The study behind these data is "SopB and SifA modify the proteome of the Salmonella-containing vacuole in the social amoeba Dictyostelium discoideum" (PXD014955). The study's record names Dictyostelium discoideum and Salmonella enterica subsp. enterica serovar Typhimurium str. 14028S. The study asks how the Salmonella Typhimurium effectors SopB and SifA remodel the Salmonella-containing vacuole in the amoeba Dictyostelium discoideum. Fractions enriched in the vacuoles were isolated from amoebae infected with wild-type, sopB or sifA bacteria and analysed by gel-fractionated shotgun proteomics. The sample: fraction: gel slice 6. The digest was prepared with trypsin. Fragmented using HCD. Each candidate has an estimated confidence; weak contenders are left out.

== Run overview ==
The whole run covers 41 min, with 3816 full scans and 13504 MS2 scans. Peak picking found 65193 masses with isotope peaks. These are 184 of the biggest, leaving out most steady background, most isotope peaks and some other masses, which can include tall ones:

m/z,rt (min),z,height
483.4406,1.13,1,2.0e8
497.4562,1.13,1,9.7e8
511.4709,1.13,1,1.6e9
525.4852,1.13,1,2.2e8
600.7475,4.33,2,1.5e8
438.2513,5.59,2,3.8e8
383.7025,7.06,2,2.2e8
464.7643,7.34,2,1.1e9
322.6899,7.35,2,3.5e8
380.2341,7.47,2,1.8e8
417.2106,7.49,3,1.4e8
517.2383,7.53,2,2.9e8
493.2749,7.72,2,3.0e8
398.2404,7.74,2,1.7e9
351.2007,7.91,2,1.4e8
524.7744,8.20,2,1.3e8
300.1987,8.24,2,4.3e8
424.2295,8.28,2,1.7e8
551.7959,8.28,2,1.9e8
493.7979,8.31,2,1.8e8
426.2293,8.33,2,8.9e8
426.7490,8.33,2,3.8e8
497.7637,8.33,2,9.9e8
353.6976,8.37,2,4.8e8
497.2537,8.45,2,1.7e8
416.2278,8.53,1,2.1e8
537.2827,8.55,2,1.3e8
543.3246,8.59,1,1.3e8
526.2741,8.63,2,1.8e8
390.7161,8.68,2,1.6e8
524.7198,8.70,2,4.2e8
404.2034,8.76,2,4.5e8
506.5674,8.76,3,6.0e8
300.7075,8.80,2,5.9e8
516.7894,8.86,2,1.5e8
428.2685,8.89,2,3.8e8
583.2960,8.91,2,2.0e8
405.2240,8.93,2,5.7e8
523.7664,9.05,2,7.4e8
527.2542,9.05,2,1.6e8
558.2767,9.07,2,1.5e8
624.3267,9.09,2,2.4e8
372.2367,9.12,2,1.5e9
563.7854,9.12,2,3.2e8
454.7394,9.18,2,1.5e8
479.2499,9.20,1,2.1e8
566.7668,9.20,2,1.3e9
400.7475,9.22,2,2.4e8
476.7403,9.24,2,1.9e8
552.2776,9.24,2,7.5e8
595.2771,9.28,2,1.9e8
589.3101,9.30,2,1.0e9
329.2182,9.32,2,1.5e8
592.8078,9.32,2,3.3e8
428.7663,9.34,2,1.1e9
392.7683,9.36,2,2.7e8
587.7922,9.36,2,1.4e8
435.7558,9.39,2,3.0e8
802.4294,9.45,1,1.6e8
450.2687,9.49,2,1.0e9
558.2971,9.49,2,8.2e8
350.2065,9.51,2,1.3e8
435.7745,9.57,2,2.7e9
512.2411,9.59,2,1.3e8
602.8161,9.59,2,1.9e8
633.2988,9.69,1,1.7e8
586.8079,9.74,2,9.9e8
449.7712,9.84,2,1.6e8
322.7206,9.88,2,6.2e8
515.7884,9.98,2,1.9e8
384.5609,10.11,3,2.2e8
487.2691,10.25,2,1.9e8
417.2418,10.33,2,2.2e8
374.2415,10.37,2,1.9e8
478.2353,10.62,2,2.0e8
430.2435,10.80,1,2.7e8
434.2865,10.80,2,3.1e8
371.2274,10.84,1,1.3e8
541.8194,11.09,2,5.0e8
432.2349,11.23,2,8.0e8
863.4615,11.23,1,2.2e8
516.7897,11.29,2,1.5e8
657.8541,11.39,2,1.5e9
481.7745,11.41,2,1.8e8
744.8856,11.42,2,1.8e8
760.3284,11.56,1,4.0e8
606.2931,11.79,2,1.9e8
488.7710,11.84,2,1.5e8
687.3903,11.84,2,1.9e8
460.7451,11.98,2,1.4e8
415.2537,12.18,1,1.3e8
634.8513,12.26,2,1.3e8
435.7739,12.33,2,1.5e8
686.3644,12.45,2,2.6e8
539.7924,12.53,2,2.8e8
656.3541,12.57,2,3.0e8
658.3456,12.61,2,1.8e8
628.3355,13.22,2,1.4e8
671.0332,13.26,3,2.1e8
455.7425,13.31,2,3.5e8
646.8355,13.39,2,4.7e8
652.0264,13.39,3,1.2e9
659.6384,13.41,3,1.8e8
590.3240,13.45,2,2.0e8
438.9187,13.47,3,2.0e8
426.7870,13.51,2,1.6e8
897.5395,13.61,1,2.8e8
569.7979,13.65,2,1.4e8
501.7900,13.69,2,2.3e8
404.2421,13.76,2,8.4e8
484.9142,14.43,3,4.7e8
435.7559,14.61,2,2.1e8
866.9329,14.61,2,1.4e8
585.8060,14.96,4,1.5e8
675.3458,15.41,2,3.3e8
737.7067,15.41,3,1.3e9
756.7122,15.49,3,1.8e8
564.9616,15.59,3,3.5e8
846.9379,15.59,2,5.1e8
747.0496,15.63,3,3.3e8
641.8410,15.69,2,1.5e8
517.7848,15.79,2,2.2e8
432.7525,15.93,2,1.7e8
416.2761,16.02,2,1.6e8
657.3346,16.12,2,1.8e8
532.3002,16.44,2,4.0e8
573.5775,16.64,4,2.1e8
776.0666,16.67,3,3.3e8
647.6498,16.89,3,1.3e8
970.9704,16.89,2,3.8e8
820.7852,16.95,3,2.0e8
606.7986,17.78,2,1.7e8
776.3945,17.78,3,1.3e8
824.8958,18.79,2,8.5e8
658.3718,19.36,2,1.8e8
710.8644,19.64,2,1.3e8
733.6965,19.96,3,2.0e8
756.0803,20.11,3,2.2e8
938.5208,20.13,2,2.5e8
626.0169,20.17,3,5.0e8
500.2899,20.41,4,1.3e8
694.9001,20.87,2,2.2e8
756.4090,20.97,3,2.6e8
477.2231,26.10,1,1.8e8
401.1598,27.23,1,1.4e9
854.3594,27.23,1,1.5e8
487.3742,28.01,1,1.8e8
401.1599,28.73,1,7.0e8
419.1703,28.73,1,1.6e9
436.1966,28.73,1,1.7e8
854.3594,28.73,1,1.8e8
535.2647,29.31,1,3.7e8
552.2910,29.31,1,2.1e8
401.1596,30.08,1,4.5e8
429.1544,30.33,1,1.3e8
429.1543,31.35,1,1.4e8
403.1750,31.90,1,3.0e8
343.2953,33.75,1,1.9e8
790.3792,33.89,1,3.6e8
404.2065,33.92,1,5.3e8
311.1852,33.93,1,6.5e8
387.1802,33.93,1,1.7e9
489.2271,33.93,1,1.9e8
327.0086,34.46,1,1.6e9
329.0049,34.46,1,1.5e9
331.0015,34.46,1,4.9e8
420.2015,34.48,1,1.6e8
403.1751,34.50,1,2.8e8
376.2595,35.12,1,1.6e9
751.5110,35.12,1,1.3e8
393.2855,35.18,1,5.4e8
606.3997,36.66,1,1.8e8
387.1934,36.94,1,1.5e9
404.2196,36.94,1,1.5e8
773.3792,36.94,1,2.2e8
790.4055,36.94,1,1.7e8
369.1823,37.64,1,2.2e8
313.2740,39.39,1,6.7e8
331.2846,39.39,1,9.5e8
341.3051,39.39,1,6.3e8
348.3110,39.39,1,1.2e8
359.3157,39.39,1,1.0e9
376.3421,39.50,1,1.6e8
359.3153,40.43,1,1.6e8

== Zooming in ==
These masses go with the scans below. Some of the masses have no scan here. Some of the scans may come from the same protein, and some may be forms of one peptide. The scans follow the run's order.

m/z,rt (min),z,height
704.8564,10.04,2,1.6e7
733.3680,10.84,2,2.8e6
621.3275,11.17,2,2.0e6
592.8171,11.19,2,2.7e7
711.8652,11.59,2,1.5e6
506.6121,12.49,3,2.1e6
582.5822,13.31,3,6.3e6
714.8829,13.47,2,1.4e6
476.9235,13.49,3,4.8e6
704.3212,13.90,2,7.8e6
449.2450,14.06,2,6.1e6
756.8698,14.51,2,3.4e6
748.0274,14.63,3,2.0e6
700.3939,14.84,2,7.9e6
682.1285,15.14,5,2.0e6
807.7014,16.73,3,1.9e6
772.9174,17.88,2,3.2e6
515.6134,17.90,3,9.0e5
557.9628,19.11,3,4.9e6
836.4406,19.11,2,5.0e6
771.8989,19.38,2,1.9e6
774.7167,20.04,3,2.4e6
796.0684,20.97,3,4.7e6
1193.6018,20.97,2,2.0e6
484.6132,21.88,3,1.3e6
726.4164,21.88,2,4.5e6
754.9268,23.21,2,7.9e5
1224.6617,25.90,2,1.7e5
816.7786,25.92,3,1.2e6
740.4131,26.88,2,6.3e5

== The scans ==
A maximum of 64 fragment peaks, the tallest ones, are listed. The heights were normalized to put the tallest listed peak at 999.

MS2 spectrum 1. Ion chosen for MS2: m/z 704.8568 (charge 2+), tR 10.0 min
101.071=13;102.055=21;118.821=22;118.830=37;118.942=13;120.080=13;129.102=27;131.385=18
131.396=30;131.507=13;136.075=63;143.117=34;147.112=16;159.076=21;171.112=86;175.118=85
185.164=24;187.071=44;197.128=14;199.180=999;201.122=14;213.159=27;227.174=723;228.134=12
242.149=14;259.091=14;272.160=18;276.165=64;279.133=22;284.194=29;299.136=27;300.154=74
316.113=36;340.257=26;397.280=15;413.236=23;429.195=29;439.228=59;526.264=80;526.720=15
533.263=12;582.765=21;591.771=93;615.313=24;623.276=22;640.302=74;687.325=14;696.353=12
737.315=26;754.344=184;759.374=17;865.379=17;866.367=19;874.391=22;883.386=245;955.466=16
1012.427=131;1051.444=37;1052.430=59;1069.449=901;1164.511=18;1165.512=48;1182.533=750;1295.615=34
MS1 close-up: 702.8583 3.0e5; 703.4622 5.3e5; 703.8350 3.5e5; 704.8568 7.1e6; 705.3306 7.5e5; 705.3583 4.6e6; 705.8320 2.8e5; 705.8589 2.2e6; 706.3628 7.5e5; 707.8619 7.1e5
Matches: {"IIIGEENNSYTR": "99%"}
Source protein: NADH-ubiquinone oxidoreductase 49 kDa subunit (nad7, Q23883)
Assignments: 175.118: y1 +R, 276.165: y2 +T, 439.228: y3 +Y, 526.264: y4 +S, 640.302: y5 +N, 754.344: y6 +N, 883.386: y7 +E, 1012.427: y8 +E, 1069.449: y9 +G, 1182.533: y10 +I, 591.771: y10++, 1295.615: y11 +I, 227.174: b2 +II, 340.257: b3 +I, 397.280: b4 +G, 623.276: y5-NH3, 737.315: y6-NH3, 865.379: y7-H2O, 866.367: y7-NH3, 1051.444: y9-H2O, 1052.430: y9-NH3, 526.720: y9-NH3++, 1164.511: y10-H2O, 1165.512: y10-NH3, 582.765: y10-H2O++, 199.180: a2, 143.117: internal IG-CO, 159.076: internal GE-CO, 171.112: internal IG, 187.071: internal GE, 259.091: internal EE, 284.194: internal IIG, 300.154: internal IGE, 316.113: internal GEE, 413.236: internal IIGE, 429.195: internal IGEE, 102.055: E immonium, 136.075: Y immonium

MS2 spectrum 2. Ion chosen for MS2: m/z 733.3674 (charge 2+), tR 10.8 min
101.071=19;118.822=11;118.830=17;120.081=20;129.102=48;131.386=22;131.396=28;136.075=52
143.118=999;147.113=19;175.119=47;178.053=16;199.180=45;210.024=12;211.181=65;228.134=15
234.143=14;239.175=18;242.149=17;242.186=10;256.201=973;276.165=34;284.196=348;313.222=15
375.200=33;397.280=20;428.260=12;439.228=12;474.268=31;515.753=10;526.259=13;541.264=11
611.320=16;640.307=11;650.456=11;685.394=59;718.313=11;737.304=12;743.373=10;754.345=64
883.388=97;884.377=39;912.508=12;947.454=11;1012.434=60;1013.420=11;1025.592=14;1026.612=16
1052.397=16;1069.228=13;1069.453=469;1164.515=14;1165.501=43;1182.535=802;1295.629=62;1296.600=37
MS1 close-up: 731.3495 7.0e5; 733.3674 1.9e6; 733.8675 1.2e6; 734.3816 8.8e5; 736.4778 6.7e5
Relative to scan 1, the neutral mass is about 57.02 Da heavier. Shared peaks include that scan's y4, y5, y6, y7, y8, y9, y10 and y11. Shifted by that mass: that scan's b2 to 284.196, b3 to 397.280.
Matches: {"[Carbamidomethyl]-IIIGEENNSYTR": "80%"}
Source protein: NADH-ubiquinone oxidoreductase 49 kDa subunit (nad7, Q23883), if the peptide is right
Assignments: 175.119: y1 +R, 276.165: y2 +T, 439.228: y3 +Y, 526.259: y4 +S, 640.307: y5 +N, 754.345: y6 +N, 883.388: y7 +E, 1012.434: y8 +E, 1069.453: y9 +G, 1182.535: y10 +I, 1295.629: y11 +I, 284.196: b2 +[Carbamidomethyl]-II, 397.280: b3 +I, 1164.515: y10-H2O, 1165.501: y10-NH3, 143.118: a1, 256.201: a2, 136.075: Y immonium

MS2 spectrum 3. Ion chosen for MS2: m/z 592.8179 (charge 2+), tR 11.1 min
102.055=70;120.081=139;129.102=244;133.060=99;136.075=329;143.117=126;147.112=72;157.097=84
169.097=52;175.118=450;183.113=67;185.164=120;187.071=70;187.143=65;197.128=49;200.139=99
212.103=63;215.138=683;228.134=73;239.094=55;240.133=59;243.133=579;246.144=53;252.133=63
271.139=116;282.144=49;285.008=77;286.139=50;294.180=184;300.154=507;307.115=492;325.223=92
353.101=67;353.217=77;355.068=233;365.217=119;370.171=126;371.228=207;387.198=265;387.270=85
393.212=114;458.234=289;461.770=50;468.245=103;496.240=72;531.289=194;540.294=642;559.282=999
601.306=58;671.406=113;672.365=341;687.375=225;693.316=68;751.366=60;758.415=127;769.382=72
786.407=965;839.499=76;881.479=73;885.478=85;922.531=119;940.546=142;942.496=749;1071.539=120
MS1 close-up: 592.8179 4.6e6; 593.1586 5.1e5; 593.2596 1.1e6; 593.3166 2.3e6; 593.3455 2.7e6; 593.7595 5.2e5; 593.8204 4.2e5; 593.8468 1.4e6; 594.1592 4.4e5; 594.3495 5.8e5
Matches: {"LEGVNITAPDR": "99%"}
Source protein: NADH-ubiquinone oxidoreductase 49 kDa subunit (nad7, Q23883)
Assignments: 175.118: y1 +R, 387.198: y3 +PD, 458.234: y4 +A, 559.282: y5 +T, 672.365: y6 +I, 786.407: y7 +N, 885.478: y8 +V, 942.496: y9 +G, 1071.539: y10 +E, 243.133: b2 +LE, 300.154: b3 +G, 370.171: y3-NH3, 271.139: y5-H2O++, 769.382: y7-NH3, 282.144: b3-H2O, 496.240: b5-NH3, 215.138: a2, 129.102: internal GV-CO, 157.097: internal GV, 169.097: internal AP, 187.071: internal EG, 200.139: internal NI-CO, 228.134: internal NI, 286.139: internal EGV, 102.055: E immonium

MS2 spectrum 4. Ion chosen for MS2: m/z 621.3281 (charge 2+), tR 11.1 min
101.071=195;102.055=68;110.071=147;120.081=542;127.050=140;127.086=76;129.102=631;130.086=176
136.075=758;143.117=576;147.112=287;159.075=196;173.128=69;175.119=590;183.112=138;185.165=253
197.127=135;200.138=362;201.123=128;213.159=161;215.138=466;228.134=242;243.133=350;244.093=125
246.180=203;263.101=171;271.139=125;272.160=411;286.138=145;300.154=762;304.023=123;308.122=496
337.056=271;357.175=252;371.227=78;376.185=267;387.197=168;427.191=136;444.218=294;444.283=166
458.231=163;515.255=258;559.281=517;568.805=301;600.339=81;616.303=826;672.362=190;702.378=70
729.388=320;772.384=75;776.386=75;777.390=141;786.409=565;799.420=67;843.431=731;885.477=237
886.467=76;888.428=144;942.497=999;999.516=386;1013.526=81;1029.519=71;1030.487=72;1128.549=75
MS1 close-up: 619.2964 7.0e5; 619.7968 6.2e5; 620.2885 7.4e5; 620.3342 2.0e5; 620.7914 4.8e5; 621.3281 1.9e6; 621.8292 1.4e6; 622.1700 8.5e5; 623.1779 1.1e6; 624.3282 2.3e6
Compared with scan 3, the neutral mass is about 57.02 Da heavier. Shared peaks include that scan's b2, b3 and y1. Shifted by that mass: scan 3's y3 to 444.218, y4 to 515.255, y5 to 616.303, y6 to 729.388, y7 to 843.431.
Matches: {"LEGVNITAPD[Carbamidomethyl]R": "65%", "LE[Carbamidomethyl]GVNITAPDR": "5%"}
Source protein: NADH-ubiquinone oxidoreductase 49 kDa subunit (nad7, Q23883), if the peptide is right
Assignments for the leading candidate: 175.119: y1 +R, 444.218: y3 +PD[Carbamidomethyl], 515.255: y4 +A, 616.303: y5 +T, 729.388: y6 +I, 843.431: y7 +N, 942.497: y8 +V, 999.516: y9 +G, 243.133: b2 +LE, 300.154: b3 +G, 427.191: y3-NH3, 215.138: a2, 272.160: a3, 271.139: internal GVN, 286.138: internal EGV, 102.055: E immonium

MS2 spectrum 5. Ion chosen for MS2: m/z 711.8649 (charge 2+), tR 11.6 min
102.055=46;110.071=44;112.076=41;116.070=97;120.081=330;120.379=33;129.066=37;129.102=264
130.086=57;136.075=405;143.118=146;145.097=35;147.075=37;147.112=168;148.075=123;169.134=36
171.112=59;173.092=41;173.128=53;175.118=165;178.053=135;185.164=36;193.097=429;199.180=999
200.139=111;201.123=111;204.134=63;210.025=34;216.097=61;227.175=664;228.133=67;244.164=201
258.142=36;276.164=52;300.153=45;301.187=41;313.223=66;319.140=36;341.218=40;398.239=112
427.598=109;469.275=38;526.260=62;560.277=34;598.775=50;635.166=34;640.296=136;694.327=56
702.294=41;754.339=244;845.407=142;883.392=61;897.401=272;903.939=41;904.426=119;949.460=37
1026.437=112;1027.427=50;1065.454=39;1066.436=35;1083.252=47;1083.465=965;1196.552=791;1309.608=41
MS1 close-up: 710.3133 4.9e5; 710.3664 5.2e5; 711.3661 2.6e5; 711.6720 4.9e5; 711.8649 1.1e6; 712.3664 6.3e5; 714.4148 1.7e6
Against scan 1, this peptide measures about 14.02 Da heavier. Recurring here: that scan's b2, y1, y2, y4, y5 and y6. Shifted by that mass, divided by the ion's charge: that scan's y7 to 897.401, y8 to 1026.437, y9 to 1083.465, y10 to 1196.552, y10++ to 598.775.
Matches: {"IIIGEE[Methyl]NNSYTR": "80%", "IIIGE[Methyl]ENNSYTR": "5%"}
Source protein: NADH-ubiquinone oxidoreductase 49 kDa subunit (nad7, Q23883)
Assignments for the leading candidate: 175.118: y1 +R, 276.164: y2 +T, 526.260: y4 +SY, 640.296: y5 +N, 754.339: y6 +N, 897.401: y7 +E[Methyl], 1026.437: y8 +E, 1083.465: y9 +G, 1196.552: y10 +I, 598.775: y10++, 1309.608: y11 +I, 227.175: b2 +II, 1065.454: y9-H2O, 1066.436: y9-NH3, 199.180: a2, 143.118: internal IG-CO, 171.112: internal IG, 300.153: internal IGE, 102.055: E immonium, 136.075: Y immonium

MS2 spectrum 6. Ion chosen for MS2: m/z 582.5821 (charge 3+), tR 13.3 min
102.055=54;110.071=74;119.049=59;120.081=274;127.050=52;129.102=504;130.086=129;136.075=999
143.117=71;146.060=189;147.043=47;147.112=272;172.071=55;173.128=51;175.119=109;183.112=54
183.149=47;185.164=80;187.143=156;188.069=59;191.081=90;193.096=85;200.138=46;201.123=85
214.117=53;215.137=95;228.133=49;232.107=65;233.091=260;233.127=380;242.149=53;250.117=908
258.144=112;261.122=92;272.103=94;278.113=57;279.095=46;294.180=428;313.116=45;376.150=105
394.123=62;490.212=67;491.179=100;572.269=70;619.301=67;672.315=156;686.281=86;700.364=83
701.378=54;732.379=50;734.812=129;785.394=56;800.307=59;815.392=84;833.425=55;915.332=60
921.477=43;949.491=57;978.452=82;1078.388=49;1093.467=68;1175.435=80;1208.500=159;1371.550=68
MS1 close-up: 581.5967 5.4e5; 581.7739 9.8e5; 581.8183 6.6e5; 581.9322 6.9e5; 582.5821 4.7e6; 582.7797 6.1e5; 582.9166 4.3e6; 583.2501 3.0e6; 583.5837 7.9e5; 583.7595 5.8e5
Matches: {"NYPYDDYDKYDFK": "99%"}
Source protein: NADH-ubiquinone oxidoreductase 49 kDa subunit (nad7, Q23883)
Assignments: 147.112: y1 +K, 294.180: y2 +F, 572.269: y4 +YD, 700.364: y5 +K, 815.392: y6 +D, 978.452: y7 +Y, 1093.467: y8 +D, 1208.500: y9 +D, 1371.550: y10 +Y, 686.281: y10++, 734.812: y11++ +P, 490.212: y11+++, 278.113: b2 +NY, 800.307: b12++, 129.102: y1-H2O, 130.086: y1-NH3, 250.117: a2, 233.127: internal YP-CO, 261.122: internal YP, 279.095: internal YD, 376.150: internal PYD, 394.123: internal YDD, 120.081: F immonium, 136.075: Y immonium

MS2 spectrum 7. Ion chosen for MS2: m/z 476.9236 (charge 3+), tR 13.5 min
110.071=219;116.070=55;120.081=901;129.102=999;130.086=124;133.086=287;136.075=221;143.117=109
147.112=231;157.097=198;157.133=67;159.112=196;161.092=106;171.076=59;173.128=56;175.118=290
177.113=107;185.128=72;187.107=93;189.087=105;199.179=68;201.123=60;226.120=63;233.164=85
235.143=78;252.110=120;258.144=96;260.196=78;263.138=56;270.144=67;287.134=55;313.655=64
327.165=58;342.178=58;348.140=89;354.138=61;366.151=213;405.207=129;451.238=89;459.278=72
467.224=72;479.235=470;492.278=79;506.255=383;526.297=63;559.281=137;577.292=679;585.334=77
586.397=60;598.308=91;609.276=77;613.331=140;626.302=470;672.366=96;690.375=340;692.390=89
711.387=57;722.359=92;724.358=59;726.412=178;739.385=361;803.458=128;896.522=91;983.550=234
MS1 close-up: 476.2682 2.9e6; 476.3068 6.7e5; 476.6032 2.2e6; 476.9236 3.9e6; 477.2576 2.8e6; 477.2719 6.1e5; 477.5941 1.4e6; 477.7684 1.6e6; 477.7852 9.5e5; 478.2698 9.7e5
Matches: {"HNNLFLLATTER": "99%"}
Source protein: AP-1 complex subunit mu (apm1, Q54HS9)
Assignments: 175.118: y1 +R, 405.207: y3 +TE, 506.255: y4 +T, 577.292: y5 +A, 690.375: y6 +L, 803.458: y7 +L, 252.110: b2 +HN, 366.151: b3 +N, 479.235: b4 +L, 626.302: b5 +F, 313.655: b5++, 739.385: b6 +L, 287.134: y2-NH3, 559.281: y5-H2O, 672.366: y6-H2O, 348.140: b3-H2O, 609.276: b5-NH3, 722.359: b6-NH3, 451.238: a4, 598.308: a5, 711.387: a6, 157.133: internal LA-CO, 185.128: internal LA, 342.178: internal NNL, 110.071: H immonium, 120.081: F immonium

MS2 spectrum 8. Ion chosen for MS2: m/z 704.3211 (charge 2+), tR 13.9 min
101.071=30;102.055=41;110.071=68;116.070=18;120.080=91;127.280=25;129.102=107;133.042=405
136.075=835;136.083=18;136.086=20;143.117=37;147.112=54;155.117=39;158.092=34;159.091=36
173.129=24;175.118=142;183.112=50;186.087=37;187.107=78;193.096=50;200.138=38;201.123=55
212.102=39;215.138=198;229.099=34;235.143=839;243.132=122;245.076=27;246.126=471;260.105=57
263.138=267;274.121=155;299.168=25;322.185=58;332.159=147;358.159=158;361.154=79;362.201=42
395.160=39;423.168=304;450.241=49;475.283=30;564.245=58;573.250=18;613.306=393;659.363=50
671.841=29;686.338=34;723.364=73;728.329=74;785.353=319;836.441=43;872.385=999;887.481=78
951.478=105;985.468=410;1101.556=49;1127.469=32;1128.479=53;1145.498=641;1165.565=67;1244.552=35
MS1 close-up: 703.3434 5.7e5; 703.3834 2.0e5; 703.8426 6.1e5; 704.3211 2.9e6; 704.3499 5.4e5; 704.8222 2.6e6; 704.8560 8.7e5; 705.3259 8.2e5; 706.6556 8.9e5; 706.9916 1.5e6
Matches: {"YVC[Carbamidomethyl]LSGDYQFR": "99%"}
Source protein: AP-1 complex subunit mu (apm1, Q54HS9)
Assignments: 175.118: y1 +R, 322.185: y2 +F, 450.241: y3 +Q, 613.306: y4 +Y, 728.329: y5 +D, 785.353: y6 +G, 872.385: y7 +S, 985.468: y8 +L, 1145.498: y9 +C[Carbamidomethyl], 573.250: y9++, 263.138: b2 +YV, 423.168: b3 +C[Carbamidomethyl], 158.092: y1-NH3, 1128.479: y9-NH3, 564.245: y9-H2O++, 235.143: a2, 173.129: internal LS-CO, 183.112: internal LS-H2O, 201.123: internal LS, 246.126: internal C[Carbamidomethyl]L-CO, 260.105: internal VC[Carbamidomethyl], 274.121: internal C[Carbamidomethyl]L, 361.154: internal C[Carbamidomethyl]LS, 101.071: Q immonium, 120.080: F immonium, 133.042: C(cam) immonium, 136.075: Y immonium

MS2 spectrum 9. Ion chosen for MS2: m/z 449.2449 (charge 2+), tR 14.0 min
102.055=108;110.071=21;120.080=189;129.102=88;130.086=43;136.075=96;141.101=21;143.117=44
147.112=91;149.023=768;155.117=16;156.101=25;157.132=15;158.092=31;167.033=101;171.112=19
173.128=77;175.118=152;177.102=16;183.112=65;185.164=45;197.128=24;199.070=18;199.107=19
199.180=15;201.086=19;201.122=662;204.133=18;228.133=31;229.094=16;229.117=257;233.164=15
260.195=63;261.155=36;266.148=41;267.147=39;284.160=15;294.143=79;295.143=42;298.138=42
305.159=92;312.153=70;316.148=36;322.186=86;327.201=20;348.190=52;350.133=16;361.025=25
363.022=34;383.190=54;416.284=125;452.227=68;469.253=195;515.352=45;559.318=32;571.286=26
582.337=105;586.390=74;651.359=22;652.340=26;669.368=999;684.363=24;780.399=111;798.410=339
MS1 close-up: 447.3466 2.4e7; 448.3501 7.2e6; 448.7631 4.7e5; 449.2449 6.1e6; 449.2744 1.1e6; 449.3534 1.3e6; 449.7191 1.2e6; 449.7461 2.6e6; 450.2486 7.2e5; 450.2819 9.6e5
Matches: {"VESLFFR": "95%"}
Source protein: Large ribosomal subunit protein eL24 (rpl24, Q54VN6)
Assignments: 175.118: y1 +R, 322.186: y2 +F, 469.253: y3 +F, 582.337: y4 +L, 669.368: y5 +S, 798.410: y6 +E, 229.117: b2 +VE, 316.148: b3 +S, 158.092: y1-NH3, 305.159: y2-NH3, 452.227: y3-NH3, 651.359: y5-H2O, 652.340: y5-NH3, 780.399: y6-H2O, 298.138: b3-H2O, 201.122: a2, 267.147: internal FF-CO, 295.143: internal FF, 348.190: internal SLF, 102.055: E immonium, 120.080: F immonium

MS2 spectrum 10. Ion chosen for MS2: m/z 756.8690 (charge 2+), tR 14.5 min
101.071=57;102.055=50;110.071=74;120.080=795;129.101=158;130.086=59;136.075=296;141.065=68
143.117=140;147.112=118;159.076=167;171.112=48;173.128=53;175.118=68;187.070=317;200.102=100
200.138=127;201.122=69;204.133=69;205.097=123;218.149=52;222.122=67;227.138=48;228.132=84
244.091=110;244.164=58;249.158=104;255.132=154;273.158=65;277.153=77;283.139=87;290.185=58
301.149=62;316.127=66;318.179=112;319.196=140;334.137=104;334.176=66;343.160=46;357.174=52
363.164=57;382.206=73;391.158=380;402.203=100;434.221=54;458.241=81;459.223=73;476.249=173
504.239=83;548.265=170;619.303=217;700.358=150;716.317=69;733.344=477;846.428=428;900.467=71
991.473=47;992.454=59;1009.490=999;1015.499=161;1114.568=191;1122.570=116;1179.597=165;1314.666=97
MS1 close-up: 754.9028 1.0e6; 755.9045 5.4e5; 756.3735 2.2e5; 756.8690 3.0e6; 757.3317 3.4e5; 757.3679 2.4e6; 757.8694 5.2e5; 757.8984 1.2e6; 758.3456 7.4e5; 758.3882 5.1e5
Matches: {"GEFGIYLNANDTAK": "99%"}
Source protein: NADH-ubiquinone oxidoreductase 49 kDa subunit (nad7, Q23883)
Assignments: 147.112: y1 +K, 218.149: y2 +A, 319.196: y3 +T, 434.221: y4 +D, 548.265: y5 +N, 619.303: y6 +A, 733.344: y7 +N, 846.428: y8 +L, 1009.490: y9 +Y, 1122.570: y10 +I, 1179.597: y11 +G, 187.070: b2 +GE, 334.137: b3 +F, 391.158: b4 +G, 504.239: b5 +I, 129.101: y1-H2O, 130.086: y1-NH3, 200.138: y2-H2O, 201.122: y2-NH3, 716.317: y7-NH3, 991.473: y9-H2O, 992.454: y9-NH3, 316.127: b3-H2O, 159.076: a2, 363.164: a4, 476.249: a5, 143.117: internal GI-CO, 171.112: internal GI, 205.097: internal FG, 228.132: internal LN, 249.158: internal IY-CO, 277.153: internal IY, 318.179: internal FGI, 334.176: internal GIY, 102.055: E immonium, 120.080: F immonium, 136.075: Y immonium

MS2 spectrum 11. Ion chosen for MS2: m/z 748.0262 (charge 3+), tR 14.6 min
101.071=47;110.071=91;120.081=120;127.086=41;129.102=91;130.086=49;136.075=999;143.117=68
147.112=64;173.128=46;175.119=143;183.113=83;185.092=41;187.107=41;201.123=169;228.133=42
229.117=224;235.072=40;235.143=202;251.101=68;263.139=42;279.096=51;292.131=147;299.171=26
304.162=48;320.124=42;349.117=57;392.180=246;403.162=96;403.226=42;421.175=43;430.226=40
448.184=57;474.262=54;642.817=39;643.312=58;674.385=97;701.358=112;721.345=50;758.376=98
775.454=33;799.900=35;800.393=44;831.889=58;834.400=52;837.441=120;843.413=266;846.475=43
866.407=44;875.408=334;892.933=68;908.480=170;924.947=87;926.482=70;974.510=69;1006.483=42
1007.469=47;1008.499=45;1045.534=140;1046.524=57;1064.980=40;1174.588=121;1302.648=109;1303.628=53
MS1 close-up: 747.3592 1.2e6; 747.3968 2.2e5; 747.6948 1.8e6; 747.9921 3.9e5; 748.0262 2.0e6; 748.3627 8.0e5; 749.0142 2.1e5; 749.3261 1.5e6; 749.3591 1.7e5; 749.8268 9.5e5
Matches: {"LDYVSM[Oxidation]NVQEHAYSLAVER selected as M+2": "99%"}
Source protein: NADH-ubiquinone oxidoreductase 49 kDa subunit (nad7, Q23883)
Assignments: 175.119: y1 +R, 304.162: y2 +E, 403.226: y3 +V, 474.262: y4 +A, 674.385: y6 +SL, 837.441: y7 +Y, 908.480: y8 +A, 1045.534: y9 +H, 1174.588: y10 +E, 1302.648: y11 +Q, 701.358: y12++ +V, 758.376: y13++ +N, 831.889: y14++ +M[Oxidation], 875.408: y15++ +S, 924.947: y16++ +V, 1006.483: y17++ +Y, 229.117: b2 +LD, 392.180: b3 +Y, 642.817: y11-H2O++, 643.312: y11-NH3++, 799.900: y14-CH4SO++, 843.413: y15-CH4SO++, 866.407: y15-H2O++, 201.123: a2, 187.107: internal VS, 228.133: internal VQ, 235.072: internal SM[Oxidation], 235.143: internal YV-CO, 251.101: internal YS, 263.139: internal YV, 279.096: internal DY, 349.117: internal SM[Oxidation]N, 448.184: internal VSM[Oxidation]N, 101.071: Q immonium, 110.071: H immonium, 136.075: Y immonium

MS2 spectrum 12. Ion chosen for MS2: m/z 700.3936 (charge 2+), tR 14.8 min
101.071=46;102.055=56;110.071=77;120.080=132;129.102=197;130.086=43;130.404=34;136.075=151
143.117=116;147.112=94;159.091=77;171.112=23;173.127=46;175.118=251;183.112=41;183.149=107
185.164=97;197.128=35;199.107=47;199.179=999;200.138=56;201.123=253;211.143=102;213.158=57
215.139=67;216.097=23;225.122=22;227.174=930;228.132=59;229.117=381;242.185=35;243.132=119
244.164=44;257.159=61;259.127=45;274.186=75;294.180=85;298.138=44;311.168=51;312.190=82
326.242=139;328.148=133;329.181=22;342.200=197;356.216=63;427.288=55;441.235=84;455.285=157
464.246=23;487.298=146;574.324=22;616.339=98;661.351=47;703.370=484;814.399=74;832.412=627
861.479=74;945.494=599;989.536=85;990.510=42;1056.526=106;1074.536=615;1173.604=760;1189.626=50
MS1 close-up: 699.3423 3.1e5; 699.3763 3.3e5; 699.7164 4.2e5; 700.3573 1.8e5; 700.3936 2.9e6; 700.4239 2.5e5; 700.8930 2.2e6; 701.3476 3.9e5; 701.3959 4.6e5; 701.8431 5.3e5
Matches: {"LIVELESENVVR": "99%"}
Source protein: NADH-ubiquinone oxidoreductase 49 kDa subunit (nad7, Q23883)
Assignments: 175.118: y1 +R, 274.186: y2 +V, 487.298: y4 +NV, 616.339: y5 +E, 703.370: y6 +S, 832.412: y7 +E, 945.494: y8 +L, 1074.536: y9 +E, 1173.604: y10 +V, 227.174: b2 +LI, 326.242: b3 +V, 455.285: b4 +E, 257.159: y2-NH3, 814.399: y7-H2O, 464.246: y8-H2O++, 1056.526: y9-H2O, 199.179: a2, 427.288: a4, 185.164: internal IV-CO, 201.123: internal VE-CO, 213.158: internal IV, 215.139: internal EL-CO, 225.122: internal EL-H2O, 229.117: internal VE, 243.132: internal EL, 342.200: internal IVE, 102.055: E immonium

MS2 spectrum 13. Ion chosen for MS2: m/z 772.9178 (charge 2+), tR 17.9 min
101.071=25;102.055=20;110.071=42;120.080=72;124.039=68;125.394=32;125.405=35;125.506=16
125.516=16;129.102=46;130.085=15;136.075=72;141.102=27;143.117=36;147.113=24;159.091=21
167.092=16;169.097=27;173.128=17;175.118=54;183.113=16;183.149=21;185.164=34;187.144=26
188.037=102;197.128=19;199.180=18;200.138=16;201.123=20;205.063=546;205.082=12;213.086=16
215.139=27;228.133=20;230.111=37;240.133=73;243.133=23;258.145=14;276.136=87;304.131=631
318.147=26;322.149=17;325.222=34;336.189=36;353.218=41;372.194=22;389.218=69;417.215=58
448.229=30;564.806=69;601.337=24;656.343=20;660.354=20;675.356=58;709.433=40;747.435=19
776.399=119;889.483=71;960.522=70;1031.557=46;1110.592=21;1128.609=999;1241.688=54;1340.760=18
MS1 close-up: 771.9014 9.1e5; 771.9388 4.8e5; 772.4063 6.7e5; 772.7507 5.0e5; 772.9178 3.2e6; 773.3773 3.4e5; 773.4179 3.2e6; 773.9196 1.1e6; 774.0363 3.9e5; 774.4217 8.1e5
Matches: {"GM[Oxidation]VLPAAITGAVSWR": "99%"}
Source protein: AP-1 complex subunit mu (apm1, Q54HS9)
Assignments: 175.118: y1 +R, 448.229: y3 +SW, 675.356: y6 +GAV, 776.399: y7 +T, 889.483: y8 +I, 960.522: y9 +A, 1031.557: y10 +A, 1128.609: y11 +P, 564.806: y11++, 1241.688: y12 +L, 1340.760: y13 +V, 205.063: b2 +GM[Oxidation], 304.131: b3 +V, 417.215: b4 +L, 656.343: b7 +PAA, 1110.592: y11-H2O, 240.133: b3-CH4SO, 353.218: b4-CH4SO, 276.136: a3, 389.218: a4, 141.102: internal PA-CO, 169.097: internal PA, 187.144: internal IT-CO, 197.128: internal IT-H2O, 215.139: internal IT, 228.133: internal GAV, 230.111: internal TGA, 258.145: internal AVS, 159.091: W immonium

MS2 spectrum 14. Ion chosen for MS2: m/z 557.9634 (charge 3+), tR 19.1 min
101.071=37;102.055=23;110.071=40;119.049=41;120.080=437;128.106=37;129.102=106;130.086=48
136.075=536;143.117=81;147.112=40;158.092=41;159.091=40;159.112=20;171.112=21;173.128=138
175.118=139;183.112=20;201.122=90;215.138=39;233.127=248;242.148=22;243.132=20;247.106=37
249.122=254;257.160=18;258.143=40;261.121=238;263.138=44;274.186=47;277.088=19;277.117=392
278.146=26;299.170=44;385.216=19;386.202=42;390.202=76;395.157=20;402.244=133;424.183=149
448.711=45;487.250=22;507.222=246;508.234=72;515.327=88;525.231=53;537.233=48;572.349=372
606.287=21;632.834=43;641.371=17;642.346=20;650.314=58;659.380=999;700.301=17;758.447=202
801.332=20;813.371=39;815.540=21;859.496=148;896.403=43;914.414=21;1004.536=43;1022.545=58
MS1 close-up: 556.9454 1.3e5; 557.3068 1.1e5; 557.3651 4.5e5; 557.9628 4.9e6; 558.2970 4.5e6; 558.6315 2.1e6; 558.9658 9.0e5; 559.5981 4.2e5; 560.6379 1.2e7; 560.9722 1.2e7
Matches: {"FEIPYYTVSGIQVR": "99%"}
Source protein: AP-1 complex subunit mu (apm1, Q54HS9)
Assignments: 175.118: y1 +R, 274.186: y2 +V, 402.244: y3 +Q, 515.327: y4 +I, 572.349: y5 +G, 659.380: y6 +S, 758.447: y7 +V, 859.496: y8 +T, 277.117: b2 +FE, 390.202: b3 +I, 487.250: b4 +P, 650.314: b5 +Y, 813.371: b6 +Y, 158.092: y1-NH3, 257.160: y2-NH3, 385.216: y3-NH3, 641.371: y6-H2O, 632.834: y11-H2O++, 249.122: a2, 143.117: internal GI-CO, 171.112: internal GI, 173.128: internal TV-CO, 183.112: internal TV-H2O, 201.122: internal TV, 215.138: internal EI-CO, 233.127: internal PY-CO, 242.148: internal IQ, 243.132: internal EI, 258.143: internal SGI, 261.121: internal PY, 299.170: internal GIQ, 386.202: internal SGIQ, 424.183: internal PYY, 525.231: internal PYYT, 101.071: Q immonium, 102.055: E immonium, 120.080: F immonium, 136.075: Y immonium

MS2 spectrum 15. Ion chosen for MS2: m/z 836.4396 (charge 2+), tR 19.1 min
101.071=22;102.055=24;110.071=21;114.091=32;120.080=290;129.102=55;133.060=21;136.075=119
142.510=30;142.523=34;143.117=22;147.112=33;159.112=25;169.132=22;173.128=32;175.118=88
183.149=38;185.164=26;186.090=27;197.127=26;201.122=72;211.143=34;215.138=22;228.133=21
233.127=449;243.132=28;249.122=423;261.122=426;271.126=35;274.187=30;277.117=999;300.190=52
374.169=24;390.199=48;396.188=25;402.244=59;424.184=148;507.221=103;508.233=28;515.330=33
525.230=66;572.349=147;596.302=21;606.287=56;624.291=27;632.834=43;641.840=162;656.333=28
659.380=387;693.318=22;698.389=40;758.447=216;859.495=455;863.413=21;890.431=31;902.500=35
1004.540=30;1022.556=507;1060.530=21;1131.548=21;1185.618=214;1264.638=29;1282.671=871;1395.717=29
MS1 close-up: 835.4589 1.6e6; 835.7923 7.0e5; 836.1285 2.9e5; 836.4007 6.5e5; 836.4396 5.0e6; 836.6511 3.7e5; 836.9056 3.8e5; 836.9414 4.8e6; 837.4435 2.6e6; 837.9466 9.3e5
Same neutral mass as scan 14, in a different charge state and at about the same time. The peaks in common include scan 14's y1, y2, y3, y4, y5, y6, y7 and y8.
Matches: {"FEIPYYTVSGIQVR": "99%"}
Source protein: AP-1 complex subunit mu (apm1, Q54HS9)
Assignments: 175.118: y1 +R, 274.187: y2 +V, 402.244: y3 +Q, 515.330: y4 +I, 572.349: y5 +G, 659.380: y6 +S, 758.447: y7 +V, 859.495: y8 +T, 1022.556: y9 +Y, 1185.618: y10 +Y, 1282.671: y11 +P, 641.840: y11++, 277.117: b2 +FE, 390.199: b3 +I, 1004.540: y9-H2O, 632.834: y11-H2O++, 249.122: a2, 173.128: internal TV-CO, 183.149: internal IP-CO, 201.122: internal TV, 211.143: internal IP, 215.138: internal EI-CO, 228.133: internal QV, 233.127: internal PY-CO, 243.132: internal EI, 261.122: internal PY, 424.184: internal PYY, 525.230: internal PYYT, 101.071: Q immonium, 102.055: E immonium, 120.080: F immonium, 136.075: Y immonium

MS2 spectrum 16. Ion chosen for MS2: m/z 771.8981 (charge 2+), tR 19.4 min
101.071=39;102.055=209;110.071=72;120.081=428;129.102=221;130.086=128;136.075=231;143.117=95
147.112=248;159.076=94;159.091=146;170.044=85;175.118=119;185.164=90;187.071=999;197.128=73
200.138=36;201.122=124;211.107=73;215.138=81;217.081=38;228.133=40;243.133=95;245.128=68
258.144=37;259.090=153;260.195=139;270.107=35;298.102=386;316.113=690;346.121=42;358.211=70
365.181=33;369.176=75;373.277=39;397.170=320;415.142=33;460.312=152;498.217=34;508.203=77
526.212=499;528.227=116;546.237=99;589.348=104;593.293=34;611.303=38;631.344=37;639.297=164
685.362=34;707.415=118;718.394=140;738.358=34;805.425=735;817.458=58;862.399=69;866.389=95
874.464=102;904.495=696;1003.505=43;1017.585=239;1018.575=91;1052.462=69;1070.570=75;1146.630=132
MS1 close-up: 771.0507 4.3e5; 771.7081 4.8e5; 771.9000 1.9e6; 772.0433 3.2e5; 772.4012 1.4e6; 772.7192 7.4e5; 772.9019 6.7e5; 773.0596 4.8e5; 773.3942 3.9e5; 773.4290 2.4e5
Matches: {"[Gln->pyro-Glu]-QVGEEIVSEESLIK": "99%"}
Source protein: tyrosine--tRNA ligase (tyrS, Q551A1)
Assignments: 147.112: y1 +K, 260.195: y2 +I, 373.277: y3 +L, 460.312: y4 +S, 589.348: y5 +E, 718.394: y6 +E, 805.425: y7 +S, 904.495: y8 +V, 1017.585: y9 +I, 1146.630: y10 +E, 211.107: b2 +[Gln->pyro-Glu]-QV, 397.170: b4 +GE, 526.212: b5 +E, 639.297: b6 +I, 738.358: b7 +V, 129.102: y1-H2O, 130.086: y1-NH3, 508.203: b5-H2O, 369.176: a4, 498.217: a5, 611.303: a6, 298.102: internal GEE-H2O, 316.113: internal GEE, 346.121: internal SEE, 101.071: Q immonium, 102.055: E immonium

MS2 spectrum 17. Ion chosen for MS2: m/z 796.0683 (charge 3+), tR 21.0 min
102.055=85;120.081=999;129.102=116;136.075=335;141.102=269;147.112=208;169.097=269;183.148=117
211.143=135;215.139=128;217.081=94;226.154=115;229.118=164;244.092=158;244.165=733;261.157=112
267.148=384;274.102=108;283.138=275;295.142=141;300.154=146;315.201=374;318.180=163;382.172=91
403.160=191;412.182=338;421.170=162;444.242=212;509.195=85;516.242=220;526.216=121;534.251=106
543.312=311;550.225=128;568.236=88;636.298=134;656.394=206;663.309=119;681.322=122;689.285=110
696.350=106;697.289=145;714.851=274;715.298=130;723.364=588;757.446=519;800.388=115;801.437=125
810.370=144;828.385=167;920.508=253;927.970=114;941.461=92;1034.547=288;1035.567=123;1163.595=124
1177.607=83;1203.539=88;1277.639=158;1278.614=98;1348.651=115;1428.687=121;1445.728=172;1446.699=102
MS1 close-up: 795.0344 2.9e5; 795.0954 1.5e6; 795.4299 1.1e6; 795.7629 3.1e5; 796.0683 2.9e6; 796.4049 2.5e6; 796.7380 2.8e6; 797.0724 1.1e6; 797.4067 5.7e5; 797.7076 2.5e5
Matches: {"FFSEGFIIPANENYTIVEAPK": "99%"}
Source protein: NADH-ubiquinone oxidoreductase 49 kDa subunit (nad7, Q23883)
Assignments: 147.112: y1 +K, 244.165: y2 +P, 315.201: y3 +A, 444.242: y4 +E, 543.312: y5 +V, 656.394: y6 +I, 757.446: y7 +T, 920.508: y8 +Y, 1034.547: y9 +N, 1163.595: y10 +E, 1277.639: y11 +N, 1348.651: y12 +A, 1445.728: y13 +P, 723.364: y13++, 295.142: b2 +FF, 382.172: b3 +S, 568.236: b5 +EG, 715.298: b6 +F, 828.385: b7 +I, 941.461: b8 +I, 129.102: y1-H2O, 226.154: y2-H2O, 1428.687: y13-NH3, 714.851: y13-NH3++, 550.225: b5-H2O, 697.289: b6-H2O, 810.370: b7-H2O, 267.148: a2, 141.102: internal PA-CO, 169.097: internal PA, 183.148: internal IP-CO, 211.143: internal IP, 215.139: internal TI, 217.081: internal SE, 229.118: internal VE, 244.092: internal NE, 261.157: internal FI, 274.102: internal SEG, 283.138: internal PAN, 300.154: internal VEA, 318.180: internal GFI, 412.182: internal PANE, 421.170: internal FSEG, 689.285: internal PANENY, 102.055: E immonium, 120.081: F immonium, 136.075: Y immonium

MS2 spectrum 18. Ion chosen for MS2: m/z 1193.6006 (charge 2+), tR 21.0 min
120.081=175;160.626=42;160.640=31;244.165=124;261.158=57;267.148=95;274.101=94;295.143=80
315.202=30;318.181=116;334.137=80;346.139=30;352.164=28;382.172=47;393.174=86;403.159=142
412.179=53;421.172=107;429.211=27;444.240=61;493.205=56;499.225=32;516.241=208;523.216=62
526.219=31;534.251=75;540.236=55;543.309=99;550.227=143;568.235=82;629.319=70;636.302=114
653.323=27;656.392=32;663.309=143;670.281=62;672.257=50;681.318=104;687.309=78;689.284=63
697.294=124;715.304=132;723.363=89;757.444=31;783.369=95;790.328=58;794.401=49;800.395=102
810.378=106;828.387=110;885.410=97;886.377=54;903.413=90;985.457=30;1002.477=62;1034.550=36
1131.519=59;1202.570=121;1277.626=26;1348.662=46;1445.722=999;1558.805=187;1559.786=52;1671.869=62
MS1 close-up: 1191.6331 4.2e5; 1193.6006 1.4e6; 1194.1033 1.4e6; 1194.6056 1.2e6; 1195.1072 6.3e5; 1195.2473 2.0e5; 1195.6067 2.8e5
The same neutral mass as scan 17, in a different charge state and at about the same time. The peaks in common include that scan's y5, y6, y7, y9, y11, y12, y13 and y13++.
Matches: {"FFSEGFIIPANENYTIVEAPK": "99%"}
Source protein: NADH-ubiquinone oxidoreductase 49 kDa subunit (nad7, Q23883)
Assignments: 244.165: y2 +PK, 315.202: y3 +A, 444.240: y4 +E, 543.309: y5 +V, 656.392: y6 +I, 757.444: y7 +T, 1034.550: y9 +NY, 1277.626: y11 +NE, 1348.662: y12 +A, 1445.722: y13 +P, 723.363: y13++, 1558.805: y14 +I, 1671.869: y15 +I, 295.143: b2 +FF, 382.172: b3 +S, 568.235: b5 +EG, 715.304: b6 +F, 828.387: b7 +I, 493.205: b4-H2O, 550.227: b5-H2O, 697.294: b6-H2O, 810.378: b7-H2O, 267.148: a2, 687.309: a6, 800.395: a7, 261.158: internal FI, 274.101: internal SEG, 318.181: internal GFI, 334.137: internal EGF, 412.179: internal PANE, 421.172: internal FSEG, 526.219: internal PANEN, 689.284: internal PANENY, 120.081: F immonium

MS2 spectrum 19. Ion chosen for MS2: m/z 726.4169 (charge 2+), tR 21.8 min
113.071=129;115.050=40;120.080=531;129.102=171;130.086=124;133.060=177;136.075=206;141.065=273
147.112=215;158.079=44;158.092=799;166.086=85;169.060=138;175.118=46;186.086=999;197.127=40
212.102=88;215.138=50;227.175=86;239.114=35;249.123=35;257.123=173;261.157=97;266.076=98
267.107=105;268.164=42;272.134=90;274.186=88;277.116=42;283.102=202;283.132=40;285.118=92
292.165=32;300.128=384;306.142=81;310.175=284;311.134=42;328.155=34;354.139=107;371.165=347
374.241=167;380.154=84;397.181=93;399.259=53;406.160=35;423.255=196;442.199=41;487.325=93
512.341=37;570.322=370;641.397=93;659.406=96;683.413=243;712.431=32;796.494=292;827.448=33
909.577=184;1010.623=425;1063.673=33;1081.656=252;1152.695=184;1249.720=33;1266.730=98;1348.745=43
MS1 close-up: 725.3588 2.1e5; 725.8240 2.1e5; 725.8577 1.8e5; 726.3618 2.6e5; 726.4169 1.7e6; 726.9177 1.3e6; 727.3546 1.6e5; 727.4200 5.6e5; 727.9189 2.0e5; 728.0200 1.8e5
Matches: {"NANAATILLFLYK": "99%"}
Source protein: AP-1 complex subunit mu (apm1, Q54HS9)
Assignments: 147.112: y1 +K, 310.175: y2 +Y, 423.255: y3 +L, 570.322: y4 +F, 683.413: y5 +L, 796.494: y6 +L, 909.577: y7 +I, 1010.623: y8 +T, 1081.656: y9 +A, 1152.695: y10 +A, 1266.730: y11 +N, 186.086: b2 +NA, 300.128: b3 +N, 371.165: b4 +A, 442.199: b5 +A, 129.102: y1-H2O, 130.086: y1-NH3, 292.165: y2-H2O, 1249.720: y11-NH3, 169.060: b2-NH3, 283.102: b3-NH3, 354.139: b4-NH3, 158.092: a2, 272.134: a3, 197.127: internal TI-H2O, 215.138: internal TI, 227.175: internal IL, 257.123: internal ANA, 261.157: internal LF, 374.241: internal LLF, 399.259: internal ATIL, 487.325: internal ILLF, 120.080: F immonium, 136.075: Y immonium

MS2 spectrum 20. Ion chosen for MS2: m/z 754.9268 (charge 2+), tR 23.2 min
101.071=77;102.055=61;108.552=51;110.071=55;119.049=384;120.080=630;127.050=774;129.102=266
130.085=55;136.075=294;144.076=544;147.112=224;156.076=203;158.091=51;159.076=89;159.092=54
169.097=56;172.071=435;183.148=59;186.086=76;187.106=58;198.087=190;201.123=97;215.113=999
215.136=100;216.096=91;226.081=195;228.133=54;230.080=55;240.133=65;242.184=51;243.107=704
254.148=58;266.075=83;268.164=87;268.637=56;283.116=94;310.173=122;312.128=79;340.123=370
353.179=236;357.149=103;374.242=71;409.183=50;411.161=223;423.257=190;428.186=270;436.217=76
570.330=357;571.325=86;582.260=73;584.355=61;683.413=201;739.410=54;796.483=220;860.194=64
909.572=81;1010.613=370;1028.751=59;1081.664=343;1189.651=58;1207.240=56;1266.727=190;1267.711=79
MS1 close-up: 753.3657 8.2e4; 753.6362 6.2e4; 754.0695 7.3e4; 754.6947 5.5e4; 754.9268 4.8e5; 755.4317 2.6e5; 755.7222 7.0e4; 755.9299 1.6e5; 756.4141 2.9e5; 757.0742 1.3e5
Compared with scan 19, the neutral mass is about 57.02 Da heavier. Shared peaks include that scan's y3, y4, y5, y6, y7, y8, y9 and y11. Moved by the same mass: that scan's b2 to 243.107, b3 to 357.149, b4 to 428.186.
Matches: {"[Carbamidomethyl]-NANAATILLFLYK": "50%"}
Source protein: AP-1 complex subunit mu (apm1, Q54HS9), if the peptide is right
Assignments: 147.112: y1 +K, 310.173: y2 +Y, 423.257: y3 +L, 570.330: y4 +F, 683.413: y5 +L, 796.483: y6 +L, 909.572: y7 +I, 1010.613: y8 +T, 1081.664: y9 +A, 1266.727: y11 +NA, 172.071: b1 +[Carbamidomethyl]-N, 243.107: b2 +A, 357.149: b3 +N, 428.186: b4 +A, 129.102: y1-H2O, 130.085: y1-NH3, 226.081: b2-NH3, 340.123: b3-NH3, 411.161: b4-NH3, 582.260: b6-H2O, 144.076: a1, 215.113: a2, 158.091: internal AN-CO, 186.086: internal AN, 215.136: internal TI, 374.242: internal LLF, 120.080: F immonium, 136.075: Y immonium

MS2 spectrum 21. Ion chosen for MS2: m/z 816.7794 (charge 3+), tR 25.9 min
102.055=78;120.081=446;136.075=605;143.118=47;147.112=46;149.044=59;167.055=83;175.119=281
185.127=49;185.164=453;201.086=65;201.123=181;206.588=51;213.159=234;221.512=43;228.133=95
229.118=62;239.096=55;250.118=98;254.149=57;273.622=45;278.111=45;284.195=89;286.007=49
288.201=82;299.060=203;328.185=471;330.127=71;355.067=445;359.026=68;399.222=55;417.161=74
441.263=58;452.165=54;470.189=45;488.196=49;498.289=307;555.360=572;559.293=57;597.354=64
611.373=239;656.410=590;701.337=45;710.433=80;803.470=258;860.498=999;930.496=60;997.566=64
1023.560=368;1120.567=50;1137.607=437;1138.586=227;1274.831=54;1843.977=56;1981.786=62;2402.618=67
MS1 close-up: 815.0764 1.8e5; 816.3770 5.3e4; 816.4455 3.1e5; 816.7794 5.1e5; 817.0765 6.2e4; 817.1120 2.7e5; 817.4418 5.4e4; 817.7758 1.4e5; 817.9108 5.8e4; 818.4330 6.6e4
Matches: {"LVDIGIVSAEEALNYGFTGPLLR selected as M+1": "99%"}
Source protein: NADH-ubiquinone oxidoreductase 49 kDa subunit (nad7, Q23883)
Assignments: 175.119: y1 +R, 288.201: y2 +L, 555.360: y5 +GPL, 656.410: y6 +T, 803.470: y7 +F, 860.498: y8 +G, 1023.560: y9 +Y, 1137.607: y10 +N, 213.159: b2 +LV, 328.185: b3 +D, 441.263: b4 +I, 498.289: b5 +G, 611.373: b6 +I, 710.433: b7 +V, 997.566: b10 +SAE, 1120.567: y10-NH3, 185.164: a2, 185.127: internal AL, 201.086: internal AE, 201.123: internal DI-CO, 228.133: internal LN, 229.118: internal DI, 250.118: internal NY-CO, 278.111: internal NY, 284.195: internal IGI, 330.127: internal AEE, 399.222: internal DIGI, 417.161: internal SAEE, 102.055: E immonium, 120.081: F immonium, 136.075: Y immonium

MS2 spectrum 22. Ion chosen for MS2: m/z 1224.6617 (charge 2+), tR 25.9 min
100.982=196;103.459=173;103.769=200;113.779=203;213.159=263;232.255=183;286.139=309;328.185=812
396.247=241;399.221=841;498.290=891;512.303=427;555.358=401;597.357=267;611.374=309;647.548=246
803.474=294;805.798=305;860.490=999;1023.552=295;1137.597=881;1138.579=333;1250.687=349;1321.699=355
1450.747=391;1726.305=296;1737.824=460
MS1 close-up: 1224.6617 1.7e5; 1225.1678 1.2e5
Matches: {"LVDIGIVSAEEALNYGFTGPLLR selected as M+1": "99%"}
Source protein: NADH-ubiquinone oxidoreductase 49 kDa subunit (nad7, Q23883)
Assignments: 555.358: y5, 803.474: y7 +FT, 860.490: y8 +G, 1023.552: y9 +Y, 1137.597: y10 +N, 1250.687: y11 +L, 1450.747: y13 +EA, 213.159: b2 +LV, 328.185: b3 +D, 498.290: b5 +IG, 611.374: b6 +I, 286.139: internal DIG, 399.221: internal DIGI

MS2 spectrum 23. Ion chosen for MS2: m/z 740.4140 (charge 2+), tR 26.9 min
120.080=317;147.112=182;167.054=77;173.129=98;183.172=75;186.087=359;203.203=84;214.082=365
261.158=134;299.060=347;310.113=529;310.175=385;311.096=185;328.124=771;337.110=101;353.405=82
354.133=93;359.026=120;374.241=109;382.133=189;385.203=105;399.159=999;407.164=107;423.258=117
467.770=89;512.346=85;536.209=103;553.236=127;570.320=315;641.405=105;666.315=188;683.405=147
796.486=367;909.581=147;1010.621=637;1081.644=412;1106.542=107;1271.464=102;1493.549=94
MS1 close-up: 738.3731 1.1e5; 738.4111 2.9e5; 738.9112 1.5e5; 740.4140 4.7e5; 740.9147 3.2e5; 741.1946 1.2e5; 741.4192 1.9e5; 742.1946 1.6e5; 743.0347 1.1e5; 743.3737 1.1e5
Against scan 19, this peptide measures about 27.99 Da heavier. Recurring here: scan 19's y2, y3, y4, y5, y6, y7, y8 and y9. Shifted by that mass: that scan's b2 to 214.082, b3 to 328.124, b4 to 399.159.
Matches: {"[Formyl]-NANAATILLFLYK": "70%"}
Source protein: AP-1 complex subunit mu (apm1, Q54HS9), if the peptide is right
Assignments: 147.112: y1 +K, 310.175: y2 +Y, 423.258: y3 +L, 570.320: y4 +F, 683.405: y5 +L, 796.486: y6 +L, 909.581: y7 +I, 1010.621: y8 +T, 1081.644: y9 +A, 214.082: b2 +[Formyl]-NA, 328.124: b3 +N, 399.159: b4 +A, 310.113: b3-H2O, 311.096: b3-NH3, 382.133: b4-NH3, 553.236: b6-H2O, 666.315: b7-H2O, 186.087: a2, 261.158: internal LF, 374.241: internal LLF, 120.080: F immonium

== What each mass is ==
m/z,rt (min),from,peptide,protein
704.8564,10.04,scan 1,IIIGEENNSYTR,nad7
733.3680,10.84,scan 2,[Carbamidomethyl]-IIIGEENNSYTR (uncertain),"nad7, if the peptide is right"
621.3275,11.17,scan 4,LEGVNITAPD[Carbamidomethyl]R (uncertain),"nad7, if the peptide is right"
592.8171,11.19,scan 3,LEGVNITAPDR,nad7
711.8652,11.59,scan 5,IIIGEE[Methyl]NNSYTR (site uncertain),nad7
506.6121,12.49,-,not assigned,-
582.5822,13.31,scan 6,NYPYDDYDKYDFK,nad7
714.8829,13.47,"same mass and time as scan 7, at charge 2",HNNLFLLATTER,apm1
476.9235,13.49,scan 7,HNNLFLLATTER,apm1
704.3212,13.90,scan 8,YVC[Carbamidomethyl]LSGDYQFR,apm1
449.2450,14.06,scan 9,VESLFFR,rpl24
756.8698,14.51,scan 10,GEFGIYLNANDTAK,nad7
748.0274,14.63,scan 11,LDYVSM[Oxidation]NVQEHAYSLAVER selected as M+2,nad7
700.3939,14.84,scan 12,LIVELESENVVR,nad7
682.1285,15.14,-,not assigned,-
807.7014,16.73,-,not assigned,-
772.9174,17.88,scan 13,GM[Oxidation]VLPAAITGAVSWR,apm1
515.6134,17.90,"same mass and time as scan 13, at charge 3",GM[Oxidation]VLPAAITGAVSWR,apm1
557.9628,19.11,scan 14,FEIPYYTVSGIQVR,apm1
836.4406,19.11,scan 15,FEIPYYTVSGIQVR,apm1
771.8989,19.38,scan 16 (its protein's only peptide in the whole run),[Gln->pyro-Glu]-QVGEEIVSEESLIK,tyrS (rests on one peptide)
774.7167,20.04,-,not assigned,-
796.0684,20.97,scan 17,FFSEGFIIPANENYTIVEAPK,nad7
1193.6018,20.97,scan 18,FFSEGFIIPANENYTIVEAPK,nad7
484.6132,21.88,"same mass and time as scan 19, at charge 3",NANAATILLFLYK,apm1
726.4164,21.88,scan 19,NANAATILLFLYK,apm1
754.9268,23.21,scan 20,[Carbamidomethyl]-NANAATILLFLYK (uncertain),"apm1, if the peptide is right"
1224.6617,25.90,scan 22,LVDIGIVSAEEALNYGFTGPLLR selected as M+1,nad7
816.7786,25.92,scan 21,LVDIGIVSAEEALNYGFTGPLLR selected as M+1,nad7
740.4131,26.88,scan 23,[Formyl]-NANAATILLFLYK (uncertain),"apm1, if the peptide is right"

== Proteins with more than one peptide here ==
- Scans 1, 3, 5, 6, 10, 11, 12, 17, 18, 21 and 22: 8 peptides of NADH-ubiquinone oxidoreductase 49 kDa subunit (nad7, Q23883). These scans cover residues 34-45, 76-94, 215-237, 248-272, 301-311 and 327-361 of its 406 residues. Scans 2 and 4 may belong here too.
- Scans 7, 8, 13, 14, 15 and 19: 5 peptides of AP-1 complex subunit mu (apm1, Q54HS9). These scans cover residues 61-85, 147-161, 385-398 and 416-426 of its 428 residues. Scans 20 and 23 may belong here too.